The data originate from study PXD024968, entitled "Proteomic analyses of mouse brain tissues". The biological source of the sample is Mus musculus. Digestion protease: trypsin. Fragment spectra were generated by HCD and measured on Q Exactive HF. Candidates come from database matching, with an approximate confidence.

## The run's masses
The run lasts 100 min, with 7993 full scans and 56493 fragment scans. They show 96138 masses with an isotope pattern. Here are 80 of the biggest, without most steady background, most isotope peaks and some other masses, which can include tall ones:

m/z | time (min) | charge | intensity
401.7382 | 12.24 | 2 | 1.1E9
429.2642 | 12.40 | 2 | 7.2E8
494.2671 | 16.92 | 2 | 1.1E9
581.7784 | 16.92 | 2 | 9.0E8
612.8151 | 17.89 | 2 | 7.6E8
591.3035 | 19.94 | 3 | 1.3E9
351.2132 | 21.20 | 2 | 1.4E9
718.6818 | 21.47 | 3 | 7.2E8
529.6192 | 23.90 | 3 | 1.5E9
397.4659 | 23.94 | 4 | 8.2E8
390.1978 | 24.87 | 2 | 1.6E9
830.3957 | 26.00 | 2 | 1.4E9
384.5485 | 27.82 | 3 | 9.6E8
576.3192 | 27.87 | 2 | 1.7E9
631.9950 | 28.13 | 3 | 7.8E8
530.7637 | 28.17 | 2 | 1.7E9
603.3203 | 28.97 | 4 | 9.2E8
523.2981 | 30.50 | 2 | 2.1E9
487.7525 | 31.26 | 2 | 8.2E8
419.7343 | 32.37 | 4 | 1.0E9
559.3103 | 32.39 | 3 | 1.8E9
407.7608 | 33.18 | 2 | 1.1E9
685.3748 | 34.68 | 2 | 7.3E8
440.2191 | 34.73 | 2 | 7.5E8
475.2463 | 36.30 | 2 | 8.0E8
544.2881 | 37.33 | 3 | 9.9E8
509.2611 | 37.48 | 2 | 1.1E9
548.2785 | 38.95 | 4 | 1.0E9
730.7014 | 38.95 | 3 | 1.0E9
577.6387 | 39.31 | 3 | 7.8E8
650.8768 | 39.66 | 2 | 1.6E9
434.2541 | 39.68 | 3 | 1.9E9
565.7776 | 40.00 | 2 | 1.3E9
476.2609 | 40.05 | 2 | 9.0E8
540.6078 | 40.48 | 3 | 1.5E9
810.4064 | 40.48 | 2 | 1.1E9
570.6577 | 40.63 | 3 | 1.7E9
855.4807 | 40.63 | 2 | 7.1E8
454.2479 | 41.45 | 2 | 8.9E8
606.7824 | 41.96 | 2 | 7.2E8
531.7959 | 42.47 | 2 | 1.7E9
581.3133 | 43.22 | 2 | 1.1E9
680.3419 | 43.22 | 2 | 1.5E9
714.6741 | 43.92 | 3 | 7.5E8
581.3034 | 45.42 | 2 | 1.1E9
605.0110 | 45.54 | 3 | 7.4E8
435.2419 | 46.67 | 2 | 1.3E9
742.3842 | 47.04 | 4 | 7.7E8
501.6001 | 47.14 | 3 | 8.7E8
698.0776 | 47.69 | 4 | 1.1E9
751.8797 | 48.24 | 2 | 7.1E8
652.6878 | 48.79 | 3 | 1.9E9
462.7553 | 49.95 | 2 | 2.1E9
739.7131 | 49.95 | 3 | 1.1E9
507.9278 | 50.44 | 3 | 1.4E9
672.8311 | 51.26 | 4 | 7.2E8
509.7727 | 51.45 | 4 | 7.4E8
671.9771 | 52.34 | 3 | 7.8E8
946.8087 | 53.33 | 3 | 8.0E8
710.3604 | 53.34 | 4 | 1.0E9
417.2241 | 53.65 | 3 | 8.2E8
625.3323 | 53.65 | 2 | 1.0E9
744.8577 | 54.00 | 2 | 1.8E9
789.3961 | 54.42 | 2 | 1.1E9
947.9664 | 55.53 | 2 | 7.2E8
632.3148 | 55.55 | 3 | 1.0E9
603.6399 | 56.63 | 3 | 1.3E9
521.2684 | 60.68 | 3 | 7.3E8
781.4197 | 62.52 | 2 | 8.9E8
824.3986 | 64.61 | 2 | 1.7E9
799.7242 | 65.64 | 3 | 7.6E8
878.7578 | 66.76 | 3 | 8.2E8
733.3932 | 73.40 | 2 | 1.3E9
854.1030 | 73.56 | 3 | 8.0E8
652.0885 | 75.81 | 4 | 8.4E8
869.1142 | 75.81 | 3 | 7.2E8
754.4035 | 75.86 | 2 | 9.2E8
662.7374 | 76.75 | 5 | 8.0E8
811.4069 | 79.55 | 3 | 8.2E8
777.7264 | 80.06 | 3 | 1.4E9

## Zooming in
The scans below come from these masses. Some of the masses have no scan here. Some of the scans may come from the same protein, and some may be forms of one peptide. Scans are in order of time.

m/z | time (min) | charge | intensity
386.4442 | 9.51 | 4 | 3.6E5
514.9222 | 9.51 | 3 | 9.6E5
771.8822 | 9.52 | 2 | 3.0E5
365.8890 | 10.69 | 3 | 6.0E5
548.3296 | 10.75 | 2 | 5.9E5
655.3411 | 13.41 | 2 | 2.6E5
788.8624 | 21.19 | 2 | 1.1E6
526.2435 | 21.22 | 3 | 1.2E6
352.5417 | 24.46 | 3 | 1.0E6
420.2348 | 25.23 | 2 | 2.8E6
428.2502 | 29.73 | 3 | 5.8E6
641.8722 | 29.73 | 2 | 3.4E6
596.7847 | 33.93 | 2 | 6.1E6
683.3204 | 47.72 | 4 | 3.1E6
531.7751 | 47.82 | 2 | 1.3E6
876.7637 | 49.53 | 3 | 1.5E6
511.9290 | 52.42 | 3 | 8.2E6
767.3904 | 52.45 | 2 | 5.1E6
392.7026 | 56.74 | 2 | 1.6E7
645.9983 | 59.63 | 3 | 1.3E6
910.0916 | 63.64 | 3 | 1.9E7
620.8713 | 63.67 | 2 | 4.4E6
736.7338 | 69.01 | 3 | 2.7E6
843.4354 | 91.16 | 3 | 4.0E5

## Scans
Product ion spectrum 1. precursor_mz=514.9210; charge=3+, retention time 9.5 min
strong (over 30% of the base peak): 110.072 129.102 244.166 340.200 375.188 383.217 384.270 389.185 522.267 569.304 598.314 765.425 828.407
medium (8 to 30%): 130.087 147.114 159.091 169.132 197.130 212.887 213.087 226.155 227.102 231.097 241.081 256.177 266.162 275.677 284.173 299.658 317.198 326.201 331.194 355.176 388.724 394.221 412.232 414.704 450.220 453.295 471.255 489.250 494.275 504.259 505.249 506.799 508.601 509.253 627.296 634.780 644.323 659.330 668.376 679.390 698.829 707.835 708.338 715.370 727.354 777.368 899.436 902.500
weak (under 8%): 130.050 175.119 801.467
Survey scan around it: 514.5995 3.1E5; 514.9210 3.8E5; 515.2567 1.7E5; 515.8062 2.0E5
Matched peaks: y1 +K at 147.114 | y2 +H at 284.173 | y3 +Q at 412.232 | y4 +W at 598.314 | y4^2 at 299.658 | y5 +E at 727.354 | y6 +T at 828.407 | y6^2 at 414.704 | y7 +A at 899.436 | y7^2 at 450.220 | y11^2 at 707.835 | b2^2 +KK at 129.102 | b5 +EEE at 644.323 | b6 +A at 715.370 | b11^2 at 698.829 | y1-NH3 at 130.087 | y2-H2O at 266.162 | y3-H2O at 394.221 | y5-H2O^2 at 355.176 | y10-H2O^2 at 634.780 | b5-NH3 at 627.296 | precursor-NH3^3 at 509.253 | H immonium at 110.072 | W immonium at 159.091 | y11^2 iso1 at 708.338
Top hit: KKEEEATEWQHK - 99%
Source protein: Radixin (Rdx, P26043)

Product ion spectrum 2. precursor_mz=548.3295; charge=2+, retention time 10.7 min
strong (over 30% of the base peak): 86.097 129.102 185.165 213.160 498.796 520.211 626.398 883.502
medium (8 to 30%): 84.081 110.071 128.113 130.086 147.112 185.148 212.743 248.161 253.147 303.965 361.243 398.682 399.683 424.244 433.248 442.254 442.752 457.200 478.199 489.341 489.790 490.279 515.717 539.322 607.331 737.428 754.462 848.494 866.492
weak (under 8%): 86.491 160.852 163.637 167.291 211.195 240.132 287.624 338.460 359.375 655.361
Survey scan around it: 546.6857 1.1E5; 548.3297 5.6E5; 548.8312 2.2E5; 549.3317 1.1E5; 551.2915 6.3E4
Matched peaks: y1 +K at 147.112 | y2 +T at 248.161 | y3 +L at 361.243 | y4 +K at 489.341 | y5 +H at 626.398 | y6 +Q at 754.462 | y7 +E at 883.502 | y7^2 at 442.254 | y8^2 +L at 498.796 | b2 +VL at 213.160 | b7 at 848.494 | y1-H2O at 129.102 | y1-NH3 at 130.086 | y6-NH3 at 737.428 | y7-H2O^2 at 433.248 | y8-H2O^2 at 489.790 | y8-NH3^2 at 490.279 | a2 at 185.165 | precursor-H2O^2 at 539.322 | K-NH3 immonium at 84.081 | L/I immonium at 86.097 | H immonium at 110.071
Top hit: VLEQHKLTK - 99%
Source protein: Radixin (Rdx, P26043)

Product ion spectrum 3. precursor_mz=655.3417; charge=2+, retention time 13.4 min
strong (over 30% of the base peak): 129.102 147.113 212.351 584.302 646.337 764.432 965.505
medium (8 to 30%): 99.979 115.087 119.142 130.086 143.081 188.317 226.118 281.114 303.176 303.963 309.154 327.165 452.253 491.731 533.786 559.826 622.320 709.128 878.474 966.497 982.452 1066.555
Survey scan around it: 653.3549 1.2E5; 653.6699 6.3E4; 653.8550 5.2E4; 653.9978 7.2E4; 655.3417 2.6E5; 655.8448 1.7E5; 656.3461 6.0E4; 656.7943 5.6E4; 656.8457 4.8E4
Matched peaks: y1 +K at 147.113 | y4 +FSA at 452.253 | y7 +PSK at 764.432 | y8 +N at 878.474 | y9 +S at 965.505 | y10 +T at 1066.555 | y10^2 at 533.786 | y11^2 +T at 584.302 | b2 +AA at 143.081 | y1-H2O at 129.102 | y1-NH3 at 130.086 | b3-H2O at 226.118 | b4-H2O at 327.165 | a2 at 115.087 | precursor-H2O^2 at 646.337
Top hit: AATTSNPSKFSAK - 99%
Source protein: Cysteine and glycine-rich protein 3 (Csrp3, P50462)

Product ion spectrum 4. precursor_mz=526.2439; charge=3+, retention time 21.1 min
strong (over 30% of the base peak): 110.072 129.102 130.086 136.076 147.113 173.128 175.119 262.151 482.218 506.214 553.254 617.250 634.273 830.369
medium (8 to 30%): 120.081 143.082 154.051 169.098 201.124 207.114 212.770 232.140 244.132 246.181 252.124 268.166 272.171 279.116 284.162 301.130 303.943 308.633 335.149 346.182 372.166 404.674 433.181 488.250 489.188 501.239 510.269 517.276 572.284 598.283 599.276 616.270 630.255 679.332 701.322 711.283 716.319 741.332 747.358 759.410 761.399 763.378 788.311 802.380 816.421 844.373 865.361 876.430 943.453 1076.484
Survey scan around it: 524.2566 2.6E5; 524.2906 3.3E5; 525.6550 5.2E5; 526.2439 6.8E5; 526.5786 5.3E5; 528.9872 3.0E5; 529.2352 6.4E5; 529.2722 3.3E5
Matched peaks: y1 +R at 175.119 | y2 +G at 232.140 | y3 +N at 346.182 | y4 +C[Carbamidomethyl] at 506.214 | y5 +Q at 634.273 | y6 +I at 747.358 | y9 +AEE at 1076.484 | b2 +TV at 201.124 | b5 +YHA at 572.284 | b6 +E at 701.322 | b7 +E at 830.369 | b8 +I at 943.453 | b10^2 +QC[Carbamidomethyl] at 616.270 | y4-NH3 at 489.188 | y5-NH3 at 617.250 | a2 at 173.128 | a7 at 802.380 | internal YH at 301.130 | internal YHA at 372.166 | H immonium at 110.072 | Y immonium at 136.076
Top hit: TVYHAEEIQC[Carbamidomethyl]NGR - 99%
Source protein: Cysteine and glycine-rich protein 3 (Csrp3, P50462)

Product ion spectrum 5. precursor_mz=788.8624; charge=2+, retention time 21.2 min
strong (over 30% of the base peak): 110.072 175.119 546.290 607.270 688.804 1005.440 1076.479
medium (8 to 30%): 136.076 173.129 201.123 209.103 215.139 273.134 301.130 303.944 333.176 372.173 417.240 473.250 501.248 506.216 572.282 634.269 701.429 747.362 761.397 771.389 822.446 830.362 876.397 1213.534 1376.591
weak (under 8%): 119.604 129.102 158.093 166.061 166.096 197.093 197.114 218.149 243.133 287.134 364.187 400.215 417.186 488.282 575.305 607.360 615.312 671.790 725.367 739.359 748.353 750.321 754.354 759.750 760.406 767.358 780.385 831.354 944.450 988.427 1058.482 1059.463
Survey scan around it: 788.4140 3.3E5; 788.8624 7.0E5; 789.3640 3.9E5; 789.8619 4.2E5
The same neutral mass as scan 4, at another charge and at about the same time. Recurring here: scan 4's b2, b5, b7, y1, y4, y5, y6 and y9.
Matched peaks: y1 +R at 175.119 | y4 +C[Carbamidomethyl]NG at 506.216 | y5 +Q at 634.269 | y6 +I at 747.362 | y7 +E at 876.397 | y8 +E at 1005.440 | y9 +A at 1076.479 | y10 +H at 1213.534 | y10^2 at 607.270 | y11 +Y at 1376.591 | y11^2 at 688.804 | b2 +TV at 201.123 | b3 +Y at 364.187 | b4 +H at 501.248 | b5 +A at 572.282 | b7 +EE at 830.362 | y1-NH3 at 158.093 | a2 at 173.129 | a4 at 473.250 | internal HA at 209.103 | internal EI-CO at 215.139 | internal EI at 243.133 | internal YH-CO at 273.134 | internal YH at 301.130 | internal EEI at 372.173 | H immonium at 110.072 | Y immonium at 136.076
Top hit: TVYHAEEIQC[Carbamidomethyl]NGR - 99%
Source protein: Cysteine and glycine-rich protein 3 (Csrp3, P50462)

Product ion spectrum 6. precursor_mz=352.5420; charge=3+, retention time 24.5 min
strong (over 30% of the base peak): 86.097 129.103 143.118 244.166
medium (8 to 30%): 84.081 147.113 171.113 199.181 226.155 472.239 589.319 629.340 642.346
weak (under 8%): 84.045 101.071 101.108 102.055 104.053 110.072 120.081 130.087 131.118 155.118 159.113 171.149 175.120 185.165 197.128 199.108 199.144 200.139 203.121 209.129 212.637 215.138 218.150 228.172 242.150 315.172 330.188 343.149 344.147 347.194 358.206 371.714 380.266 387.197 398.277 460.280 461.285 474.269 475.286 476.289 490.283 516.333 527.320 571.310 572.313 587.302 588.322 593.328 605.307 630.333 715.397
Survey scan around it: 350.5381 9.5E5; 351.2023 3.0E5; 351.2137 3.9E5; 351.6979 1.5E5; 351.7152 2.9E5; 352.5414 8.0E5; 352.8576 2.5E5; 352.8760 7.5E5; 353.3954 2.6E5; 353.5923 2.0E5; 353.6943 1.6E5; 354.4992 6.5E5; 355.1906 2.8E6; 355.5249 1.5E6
Matched peaks: y1 +K at 147.113 | y2 +P at 244.166 | y5 +VED at 587.302 | y6 +K at 715.397 | y6^2 at 358.206 | b2 +GL at 171.113 | b3 +A at 242.150 | y1-H2O at 129.103 | y1-NH3 at 130.087 | b5-H2O^2 at 226.155 | a2 at 143.118 | internal VK at 228.172 | internal VED at 344.147 | internal AVKV at 398.277 | internal KVED at 472.239 | E-H2O immonium at 84.045 | K-NH3 immonium at 84.081 | L/I immonium at 86.097 | K immonium at 101.108 | E immonium at 102.055
Top hit: GLAVKVEDPK - 99%
Source protein: ADP-ribose glycohydrolase MACROD1 (Macrod1, Q922B1)

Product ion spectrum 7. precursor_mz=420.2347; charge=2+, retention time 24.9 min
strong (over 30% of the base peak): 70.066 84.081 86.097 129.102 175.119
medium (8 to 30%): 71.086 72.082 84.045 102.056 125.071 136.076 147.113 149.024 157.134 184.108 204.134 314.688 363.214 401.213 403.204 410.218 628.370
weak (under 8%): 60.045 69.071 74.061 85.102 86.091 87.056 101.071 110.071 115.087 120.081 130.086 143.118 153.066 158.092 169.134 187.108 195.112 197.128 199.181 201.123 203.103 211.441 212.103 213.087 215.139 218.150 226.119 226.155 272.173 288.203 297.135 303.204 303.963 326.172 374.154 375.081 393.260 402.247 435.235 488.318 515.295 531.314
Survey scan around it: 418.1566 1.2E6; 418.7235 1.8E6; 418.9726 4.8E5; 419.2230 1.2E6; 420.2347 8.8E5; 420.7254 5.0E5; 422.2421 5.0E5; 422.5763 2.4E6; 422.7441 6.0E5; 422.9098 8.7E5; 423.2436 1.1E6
Matched peaks: y1 +K at 147.113 | y2 +G at 204.134 | y3 +V at 303.204 | y5 +DI at 531.314 | y6 +P at 628.370 | y6^2 at 314.688 | y7^2 +P at 363.214 | b2 +NP at 212.103 | y1-H2O at 129.102 | y1-NH3 at 130.086 | y2-NH3 at 187.108 | a1 at 87.056 | a2 at 184.108 | internal PDI at 326.172 | P immonium at 70.066 | V immonium at 72.082 | K-NH3 immonium at 84.081 | L/I immonium at 86.097
Top hit: NPPDIVGK - 99%
Source protein: Myelin protein P0 (Mpz, P27573)

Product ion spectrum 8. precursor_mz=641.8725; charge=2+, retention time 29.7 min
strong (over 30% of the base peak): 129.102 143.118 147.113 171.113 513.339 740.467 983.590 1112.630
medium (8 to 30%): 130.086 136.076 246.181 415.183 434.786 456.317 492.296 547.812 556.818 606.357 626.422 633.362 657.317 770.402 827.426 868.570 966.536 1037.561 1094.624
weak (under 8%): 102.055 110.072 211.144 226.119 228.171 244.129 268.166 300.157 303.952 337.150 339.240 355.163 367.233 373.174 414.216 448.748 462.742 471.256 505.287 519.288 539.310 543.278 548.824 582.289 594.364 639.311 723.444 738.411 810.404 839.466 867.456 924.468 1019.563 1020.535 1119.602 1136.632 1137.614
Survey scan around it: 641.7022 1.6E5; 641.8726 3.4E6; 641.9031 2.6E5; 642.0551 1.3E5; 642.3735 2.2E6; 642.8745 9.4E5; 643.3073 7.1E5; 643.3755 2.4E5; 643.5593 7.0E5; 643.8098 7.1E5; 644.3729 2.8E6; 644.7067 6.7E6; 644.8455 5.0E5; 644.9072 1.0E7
Matched peaks: y1 +K at 147.113 | y2 +V at 246.181 | y4 +PL at 456.317 | y5 +G at 513.339 | y6 +I at 626.422 | y7 +N at 740.467 | y8 +K at 868.570 | y8^2 at 434.786 | y9 +D at 983.590 | y9^2 at 492.296 | y10 +E at 1112.630 | y10^2 at 556.818 | y11^2 +V at 606.357 | b2 +AV at 171.113 | b3 +E at 300.157 | b4 +D at 415.183 | b5 +K at 543.278 | b6 +N at 657.317 | b7 +I at 770.402 | b8 +G at 827.426 | b8^2 at 414.216 | b9 +P at 924.468 | b9^2 at 462.742 | b10 +L at 1037.561 | b10^2 at 519.288 | b11 +V at 1136.632 | y1-H2O at 129.102 | y1-NH3 at 130.086 | y2-H2O at 228.171 | y7-NH3 at 723.444 | y10-H2O at 1094.624 | y10-H2O^2 at 547.812 | b6-H2O at 639.311 | b8-NH3 at 810.404 | b10-H2O at 1019.563 | b10-NH3 at 1020.535 | b11-NH3 at 1119.602 | a2 at 143.118 | precursor-NH3^2 at 633.362 | internal PL at 211.144 | internal DK at 244.129 | internal IGP at 268.166 | internal EDK-H2O at 355.163 | internal GPLV at 367.233 | internal EDK at 373.174 | internal DKNI at 471.256 | E immonium at 102.055
Top hit: AVEDKNIGPLVK - 99%
Source protein: NADH-ubiquinone oxidoreductase 75 kDa subunit, mitochondrial (Ndufs1, Q91VD9)

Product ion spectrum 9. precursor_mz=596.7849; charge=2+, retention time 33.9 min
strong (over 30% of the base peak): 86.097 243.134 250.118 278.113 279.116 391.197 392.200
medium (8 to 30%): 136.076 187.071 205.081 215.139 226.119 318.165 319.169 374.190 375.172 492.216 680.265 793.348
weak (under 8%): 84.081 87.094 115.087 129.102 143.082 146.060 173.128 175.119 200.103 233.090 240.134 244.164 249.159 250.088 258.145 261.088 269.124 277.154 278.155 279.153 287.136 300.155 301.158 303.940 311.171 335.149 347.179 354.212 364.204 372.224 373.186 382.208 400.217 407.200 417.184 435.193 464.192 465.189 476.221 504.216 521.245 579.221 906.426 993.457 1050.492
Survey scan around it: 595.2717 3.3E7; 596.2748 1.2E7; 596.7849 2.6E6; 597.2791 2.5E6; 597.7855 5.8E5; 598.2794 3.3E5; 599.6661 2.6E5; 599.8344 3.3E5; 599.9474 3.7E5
Matched peaks: y1 +R at 175.119 | y2 +C[Carbamidomethyl] at 335.149 | y3 +E at 464.192 | y4 +D at 579.221 | y5 +T at 680.265 | y6 +L at 793.348 | y7 +L at 906.426 | y8 +S at 993.457 | y9 +G at 1050.492 | b2 +AA at 143.082 | b3 +G at 200.103 | b4 +S at 287.136 | b5 +L at 400.217 | b4-H2O at 269.124 | b5-H2O at 382.208 | a2 at 115.087 | a5 at 372.224 | internal GSL-H2O at 240.134 | internal GSL at 258.145 | L/I immonium at 86.097
Top hit: AAGSLLTDEC[Carbamidomethyl]R - 99%
Source protein: ADP-ribose glycohydrolase MACROD1 (Macrod1, Q922B1)

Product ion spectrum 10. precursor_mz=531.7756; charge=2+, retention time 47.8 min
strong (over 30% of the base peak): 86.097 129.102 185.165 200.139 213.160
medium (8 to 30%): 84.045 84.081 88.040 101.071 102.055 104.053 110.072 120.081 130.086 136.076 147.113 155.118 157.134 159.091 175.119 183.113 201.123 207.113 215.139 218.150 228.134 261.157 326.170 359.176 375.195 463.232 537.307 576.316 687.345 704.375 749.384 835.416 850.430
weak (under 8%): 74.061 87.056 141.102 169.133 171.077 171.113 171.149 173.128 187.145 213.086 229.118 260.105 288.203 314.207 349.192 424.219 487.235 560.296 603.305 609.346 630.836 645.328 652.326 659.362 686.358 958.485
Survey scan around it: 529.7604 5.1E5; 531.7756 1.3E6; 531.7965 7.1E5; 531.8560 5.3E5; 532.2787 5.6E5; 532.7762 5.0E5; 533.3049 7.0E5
Matched peaks: y1 +K at 147.113 | y2 +A at 218.150 | y3 +M at 349.192 | y4 +N at 463.232 | y5 +L at 576.316 | y6 +Q at 704.375 | y7 +M at 835.416 | b2 +NL at 228.134 | b3 +M at 359.176 | b4 +Q at 487.235 | y1-H2O at 129.102 | y1-NH3 at 130.086 | y2-NH3 at 201.123 | y6-NH3 at 687.345 | a1 at 87.056 | a2 at 200.139 | Q-NH3 immonium at 84.045 | K-NH3 immonium at 84.081 | L/I immonium at 86.097 | Q immonium at 101.071 | M immonium at 104.053
Top hit: NLMQLNMAK - 99%
Source protein: Keratocan (Kera, O35367)
Likely also present: VLTPDLYNK (2+, m/z 531.79): b2 at 213.160 | y2 at 261.157 | b3 at 314.207 | y3 at 424.219 | y4 at 537.307 | y5 at 652.326 | y6 at 749.384 | y7 at 850.430

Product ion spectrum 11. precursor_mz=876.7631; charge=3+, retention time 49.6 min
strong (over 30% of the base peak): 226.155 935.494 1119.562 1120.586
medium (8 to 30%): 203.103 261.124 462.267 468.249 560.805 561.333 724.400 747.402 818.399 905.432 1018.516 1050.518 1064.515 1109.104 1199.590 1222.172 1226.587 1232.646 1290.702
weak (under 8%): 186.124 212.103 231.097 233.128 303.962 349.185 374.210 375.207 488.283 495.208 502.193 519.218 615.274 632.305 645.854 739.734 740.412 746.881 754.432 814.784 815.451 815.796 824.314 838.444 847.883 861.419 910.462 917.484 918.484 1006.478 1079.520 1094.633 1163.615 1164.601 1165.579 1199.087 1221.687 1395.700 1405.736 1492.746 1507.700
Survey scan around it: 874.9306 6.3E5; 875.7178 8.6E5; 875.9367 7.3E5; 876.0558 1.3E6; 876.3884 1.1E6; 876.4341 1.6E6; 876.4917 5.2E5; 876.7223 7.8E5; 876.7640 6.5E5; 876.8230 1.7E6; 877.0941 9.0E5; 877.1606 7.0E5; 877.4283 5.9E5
Matched peaks: no assignments
Top hit: no reliable match

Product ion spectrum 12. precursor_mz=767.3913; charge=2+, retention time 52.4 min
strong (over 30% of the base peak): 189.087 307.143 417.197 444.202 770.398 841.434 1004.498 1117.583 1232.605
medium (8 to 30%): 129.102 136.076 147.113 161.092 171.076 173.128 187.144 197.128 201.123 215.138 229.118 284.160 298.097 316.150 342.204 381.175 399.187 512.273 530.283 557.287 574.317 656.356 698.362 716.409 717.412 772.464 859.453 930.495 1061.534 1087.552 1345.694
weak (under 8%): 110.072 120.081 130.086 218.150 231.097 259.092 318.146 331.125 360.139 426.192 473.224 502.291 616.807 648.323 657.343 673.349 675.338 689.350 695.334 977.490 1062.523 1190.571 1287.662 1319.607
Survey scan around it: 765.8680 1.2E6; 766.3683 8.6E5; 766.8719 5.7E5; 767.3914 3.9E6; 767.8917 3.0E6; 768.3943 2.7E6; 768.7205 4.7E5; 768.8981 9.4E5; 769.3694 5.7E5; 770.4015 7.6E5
Matched peaks: y1 +K at 147.113 | y2 +C[Carbamidomethyl] at 307.143 | y3 +H at 444.202 | y4 +I at 557.287 | y5 +V at 656.356 | y6 +N at 770.398 | y7 +A at 841.434 | y8 +Y at 1004.498 | y9 +L at 1117.583 | y10 +D at 1232.605 | y10^2 at 616.807 | y11 +L at 1345.694 | y11^2 at 673.349 | b2 +TS at 189.087 | b4 +LD at 417.197 | b5 +L at 530.283 | b9 at 977.490 | y1-H2O at 129.102 | y1-NH3 at 130.086 | y3-H2O at 426.192 | b2-H2O at 171.076 | b3-H2O at 284.160 | b4-H2O at 399.187 | b5-H2O at 512.273 | b6-H2O at 675.338 | a2 at 161.092 | a5 at 502.291 | internal SL-CO at 173.128 | internal SL at 201.123 | internal LD at 229.118 | internal HC[Carbamidomethyl] at 298.097 | internal SLD at 316.150 | internal LDL at 342.204 | H immonium at 110.072 | Y immonium at 136.076
Top hit: TSLDLYANVIHC[Carbamidomethyl]K - 99%
Source protein: Isocitrate dehydrogenase [NAD] subunit gamma 1, mitochondrial (Idh3g, P70404)

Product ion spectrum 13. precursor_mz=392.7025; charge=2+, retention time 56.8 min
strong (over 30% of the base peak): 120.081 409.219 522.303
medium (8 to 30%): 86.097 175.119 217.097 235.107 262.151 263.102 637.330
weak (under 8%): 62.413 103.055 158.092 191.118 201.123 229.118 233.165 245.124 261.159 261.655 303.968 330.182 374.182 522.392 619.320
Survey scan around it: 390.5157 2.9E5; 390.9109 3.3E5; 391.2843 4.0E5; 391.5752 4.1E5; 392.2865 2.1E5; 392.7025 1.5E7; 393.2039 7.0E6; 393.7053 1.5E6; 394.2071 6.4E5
Matched peaks: no assignments
Top hit: no confident match

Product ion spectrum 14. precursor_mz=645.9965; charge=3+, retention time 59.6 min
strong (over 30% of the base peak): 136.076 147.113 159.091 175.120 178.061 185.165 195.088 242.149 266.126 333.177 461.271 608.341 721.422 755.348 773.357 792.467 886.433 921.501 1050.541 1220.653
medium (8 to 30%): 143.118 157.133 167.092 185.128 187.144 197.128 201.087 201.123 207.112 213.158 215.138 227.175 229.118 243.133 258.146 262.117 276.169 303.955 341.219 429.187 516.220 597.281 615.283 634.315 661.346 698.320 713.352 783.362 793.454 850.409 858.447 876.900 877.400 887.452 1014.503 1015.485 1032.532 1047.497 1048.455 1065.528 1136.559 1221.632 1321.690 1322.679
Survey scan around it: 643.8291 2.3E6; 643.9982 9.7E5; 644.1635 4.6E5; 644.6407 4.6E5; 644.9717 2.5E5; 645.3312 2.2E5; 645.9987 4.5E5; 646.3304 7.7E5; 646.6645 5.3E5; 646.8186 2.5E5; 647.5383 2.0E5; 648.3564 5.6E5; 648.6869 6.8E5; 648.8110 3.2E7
Matched peaks: y1 +K at 147.113 | y3 +GE at 333.177 | y3^2 at 167.092 | y4 +K at 461.271 | y5 +F at 608.341 | y6 +L at 721.422 | y7 +A at 792.467 | y8 +E at 921.501 | y9 +E at 1050.541 | y11 +GL at 1220.653 | y12 +T at 1321.690 | y12^2 at 661.346 | b2 +GH at 195.088 | b3 +A at 266.126 | b4 +Y at 429.187 | b5 +S at 516.220 | b6 +V at 615.283 | b8 +TG at 773.357 | b9 +L at 886.433 | b10 +E at 1015.485 | y2-H2O at 258.146 | y9-H2O at 1032.532 | b6-H2O at 597.281 | b7-H2O at 698.320 | b8-H2O at 755.348 | a9 at 858.447 | internal AL-CO at 157.133 | internal AL at 185.128 | internal EA at 201.087 | internal VT at 201.123 | internal LE-CO at 215.138 | internal LE at 243.133 | internal FK at 276.169 | Y immonium at 136.076
Top hit: GHAYSVTGLEEALFKGEK - 99%
Source protein: Calpain-3 (Capn3, Q64691)

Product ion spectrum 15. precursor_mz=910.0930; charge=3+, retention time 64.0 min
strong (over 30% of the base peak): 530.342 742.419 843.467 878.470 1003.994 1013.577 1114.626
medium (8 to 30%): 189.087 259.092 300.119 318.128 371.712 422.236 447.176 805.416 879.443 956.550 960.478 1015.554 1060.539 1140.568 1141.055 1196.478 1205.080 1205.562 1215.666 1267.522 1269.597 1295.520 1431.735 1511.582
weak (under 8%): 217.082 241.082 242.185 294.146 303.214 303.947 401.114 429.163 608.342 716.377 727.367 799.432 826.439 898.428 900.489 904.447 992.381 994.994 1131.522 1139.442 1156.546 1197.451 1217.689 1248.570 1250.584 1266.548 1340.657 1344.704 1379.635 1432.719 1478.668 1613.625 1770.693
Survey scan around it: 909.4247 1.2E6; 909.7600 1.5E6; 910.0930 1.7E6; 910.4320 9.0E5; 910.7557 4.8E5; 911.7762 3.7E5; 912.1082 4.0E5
Matched peaks: y2 +KR at 303.214 | y17^2 at 1003.994 | y18^2 +L at 1060.539 | y20^2 +C[Carbamidomethyl]E at 1205.080 | b2 +WM at 318.128 | y17-H2O^2 at 994.994 | b2-H2O at 300.119
Top hit: WMC[Carbamidomethyl]ELIQGQKQGFQEDAEMNKR selected as M+2 - 40%
Source protein: Short transient receptor potential channel 6 (Trpc6, Q61143), if the peptide is right

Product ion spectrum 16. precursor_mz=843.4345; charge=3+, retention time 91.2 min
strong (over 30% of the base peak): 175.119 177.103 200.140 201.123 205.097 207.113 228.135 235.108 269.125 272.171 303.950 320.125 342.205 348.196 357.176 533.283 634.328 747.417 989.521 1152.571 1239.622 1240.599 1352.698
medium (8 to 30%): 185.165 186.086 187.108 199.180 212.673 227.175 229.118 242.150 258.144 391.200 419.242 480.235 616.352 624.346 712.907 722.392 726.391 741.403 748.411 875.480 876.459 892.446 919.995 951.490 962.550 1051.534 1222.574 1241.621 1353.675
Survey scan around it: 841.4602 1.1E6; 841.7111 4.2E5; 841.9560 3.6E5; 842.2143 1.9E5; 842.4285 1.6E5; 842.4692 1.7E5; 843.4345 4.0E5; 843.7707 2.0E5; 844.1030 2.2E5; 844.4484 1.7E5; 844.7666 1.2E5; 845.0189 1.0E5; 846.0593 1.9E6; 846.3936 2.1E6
Matched peaks: y1 +R at 175.119 | y2 +P at 272.171 | y3 +F at 419.242 | y4 +N at 533.283 | y5 +T at 634.328 | y6 +L at 747.417 | y7 +Q at 875.480 | y8 +N at 989.521 | y9 +Y at 1152.571 | y10 +S at 1239.622 | y11 +L at 1352.698 | b2 +GF at 205.097 | b3 +D at 320.125 | y10-NH3 at 1222.574 | a2 at 177.103 | internal VS at 187.108 | internal IL-CO at 199.180 | internal SI at 201.123 | internal IL at 227.175 | internal LD at 229.118 | internal LQ at 242.150 | internal ILD at 342.205 | internal DLQ at 357.176
Top hit: GFDVSSILDLQLSYNQLTNFPR selected as M+1 - 99%
Source protein: Keratocan (Kera, O35367)

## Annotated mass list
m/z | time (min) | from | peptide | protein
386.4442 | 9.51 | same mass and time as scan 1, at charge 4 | KKEEEATEWQHK | Rdx
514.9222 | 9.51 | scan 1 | KKEEEATEWQHK | Rdx
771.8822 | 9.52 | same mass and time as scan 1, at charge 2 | KKEEEATEWQHK | Rdx
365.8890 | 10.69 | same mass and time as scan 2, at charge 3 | VLEQHKLTK | Rdx
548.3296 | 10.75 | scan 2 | VLEQHKLTK | Rdx
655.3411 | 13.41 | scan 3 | AATTSNPSKFSAK | Csrp3
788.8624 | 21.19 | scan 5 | TVYHAEEIQC[Carbamidomethyl]NGR | Csrp3
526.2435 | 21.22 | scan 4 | TVYHAEEIQC[Carbamidomethyl]NGR | Csrp3
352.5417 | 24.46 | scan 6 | GLAVKVEDPK | Macrod1
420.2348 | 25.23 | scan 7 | NPPDIVGK | Mpz
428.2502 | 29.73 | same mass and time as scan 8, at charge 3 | AVEDKNIGPLVK | Ndufs1
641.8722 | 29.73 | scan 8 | AVEDKNIGPLVK | Ndufs1
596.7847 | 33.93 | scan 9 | AAGSLLTDEC[Carbamidomethyl]R | Macrod1
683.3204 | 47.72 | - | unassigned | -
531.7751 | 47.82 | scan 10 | NLMQLNMAK | Kera
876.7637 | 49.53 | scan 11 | unassigned | -
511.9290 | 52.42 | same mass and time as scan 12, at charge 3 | TSLDLYANVIHC[Carbamidomethyl]K | Idh3g
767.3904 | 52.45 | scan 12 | TSLDLYANVIHC[Carbamidomethyl]K | Idh3g
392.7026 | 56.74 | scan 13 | unassigned | -
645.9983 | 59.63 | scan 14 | GHAYSVTGLEEALFKGEK | Capn3
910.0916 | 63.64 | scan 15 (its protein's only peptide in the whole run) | WMC[Carbamidomethyl]ELIQGQKQGFQEDAEMNKR selected as M+2 (only a guess) | Trpc6, if the peptide is right (rests on one peptide)
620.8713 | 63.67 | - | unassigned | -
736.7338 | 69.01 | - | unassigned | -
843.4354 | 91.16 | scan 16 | GFDVSSILDLQLSYNQLTNFPR selected as M+1 | Kera

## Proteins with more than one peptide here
- Scans 1 and 2: 2 peptides of Radixin (Rdx, P26043). These scans cover residues 157-165 and 437-448 of its 583 residues.
- Scans 3, 4 and 5: 2 peptides of Cysteine and glycine-rich protein 3 (Csrp3, P50462). These scans cover residues 16-28 and 101-113 of its 194 residues.
- Scans 6 and 9: 2 peptides of ADP-ribose glycohydrolase MACROD1 (Macrod1, Q922B1). These scans cover residues 132-141 and 188-198 of its 323 residues.
- Scans 10 and 16: 2 peptides of Keratocan (Kera, O35367). These scans cover residues 194-202 and 259-280 of its 351 residues.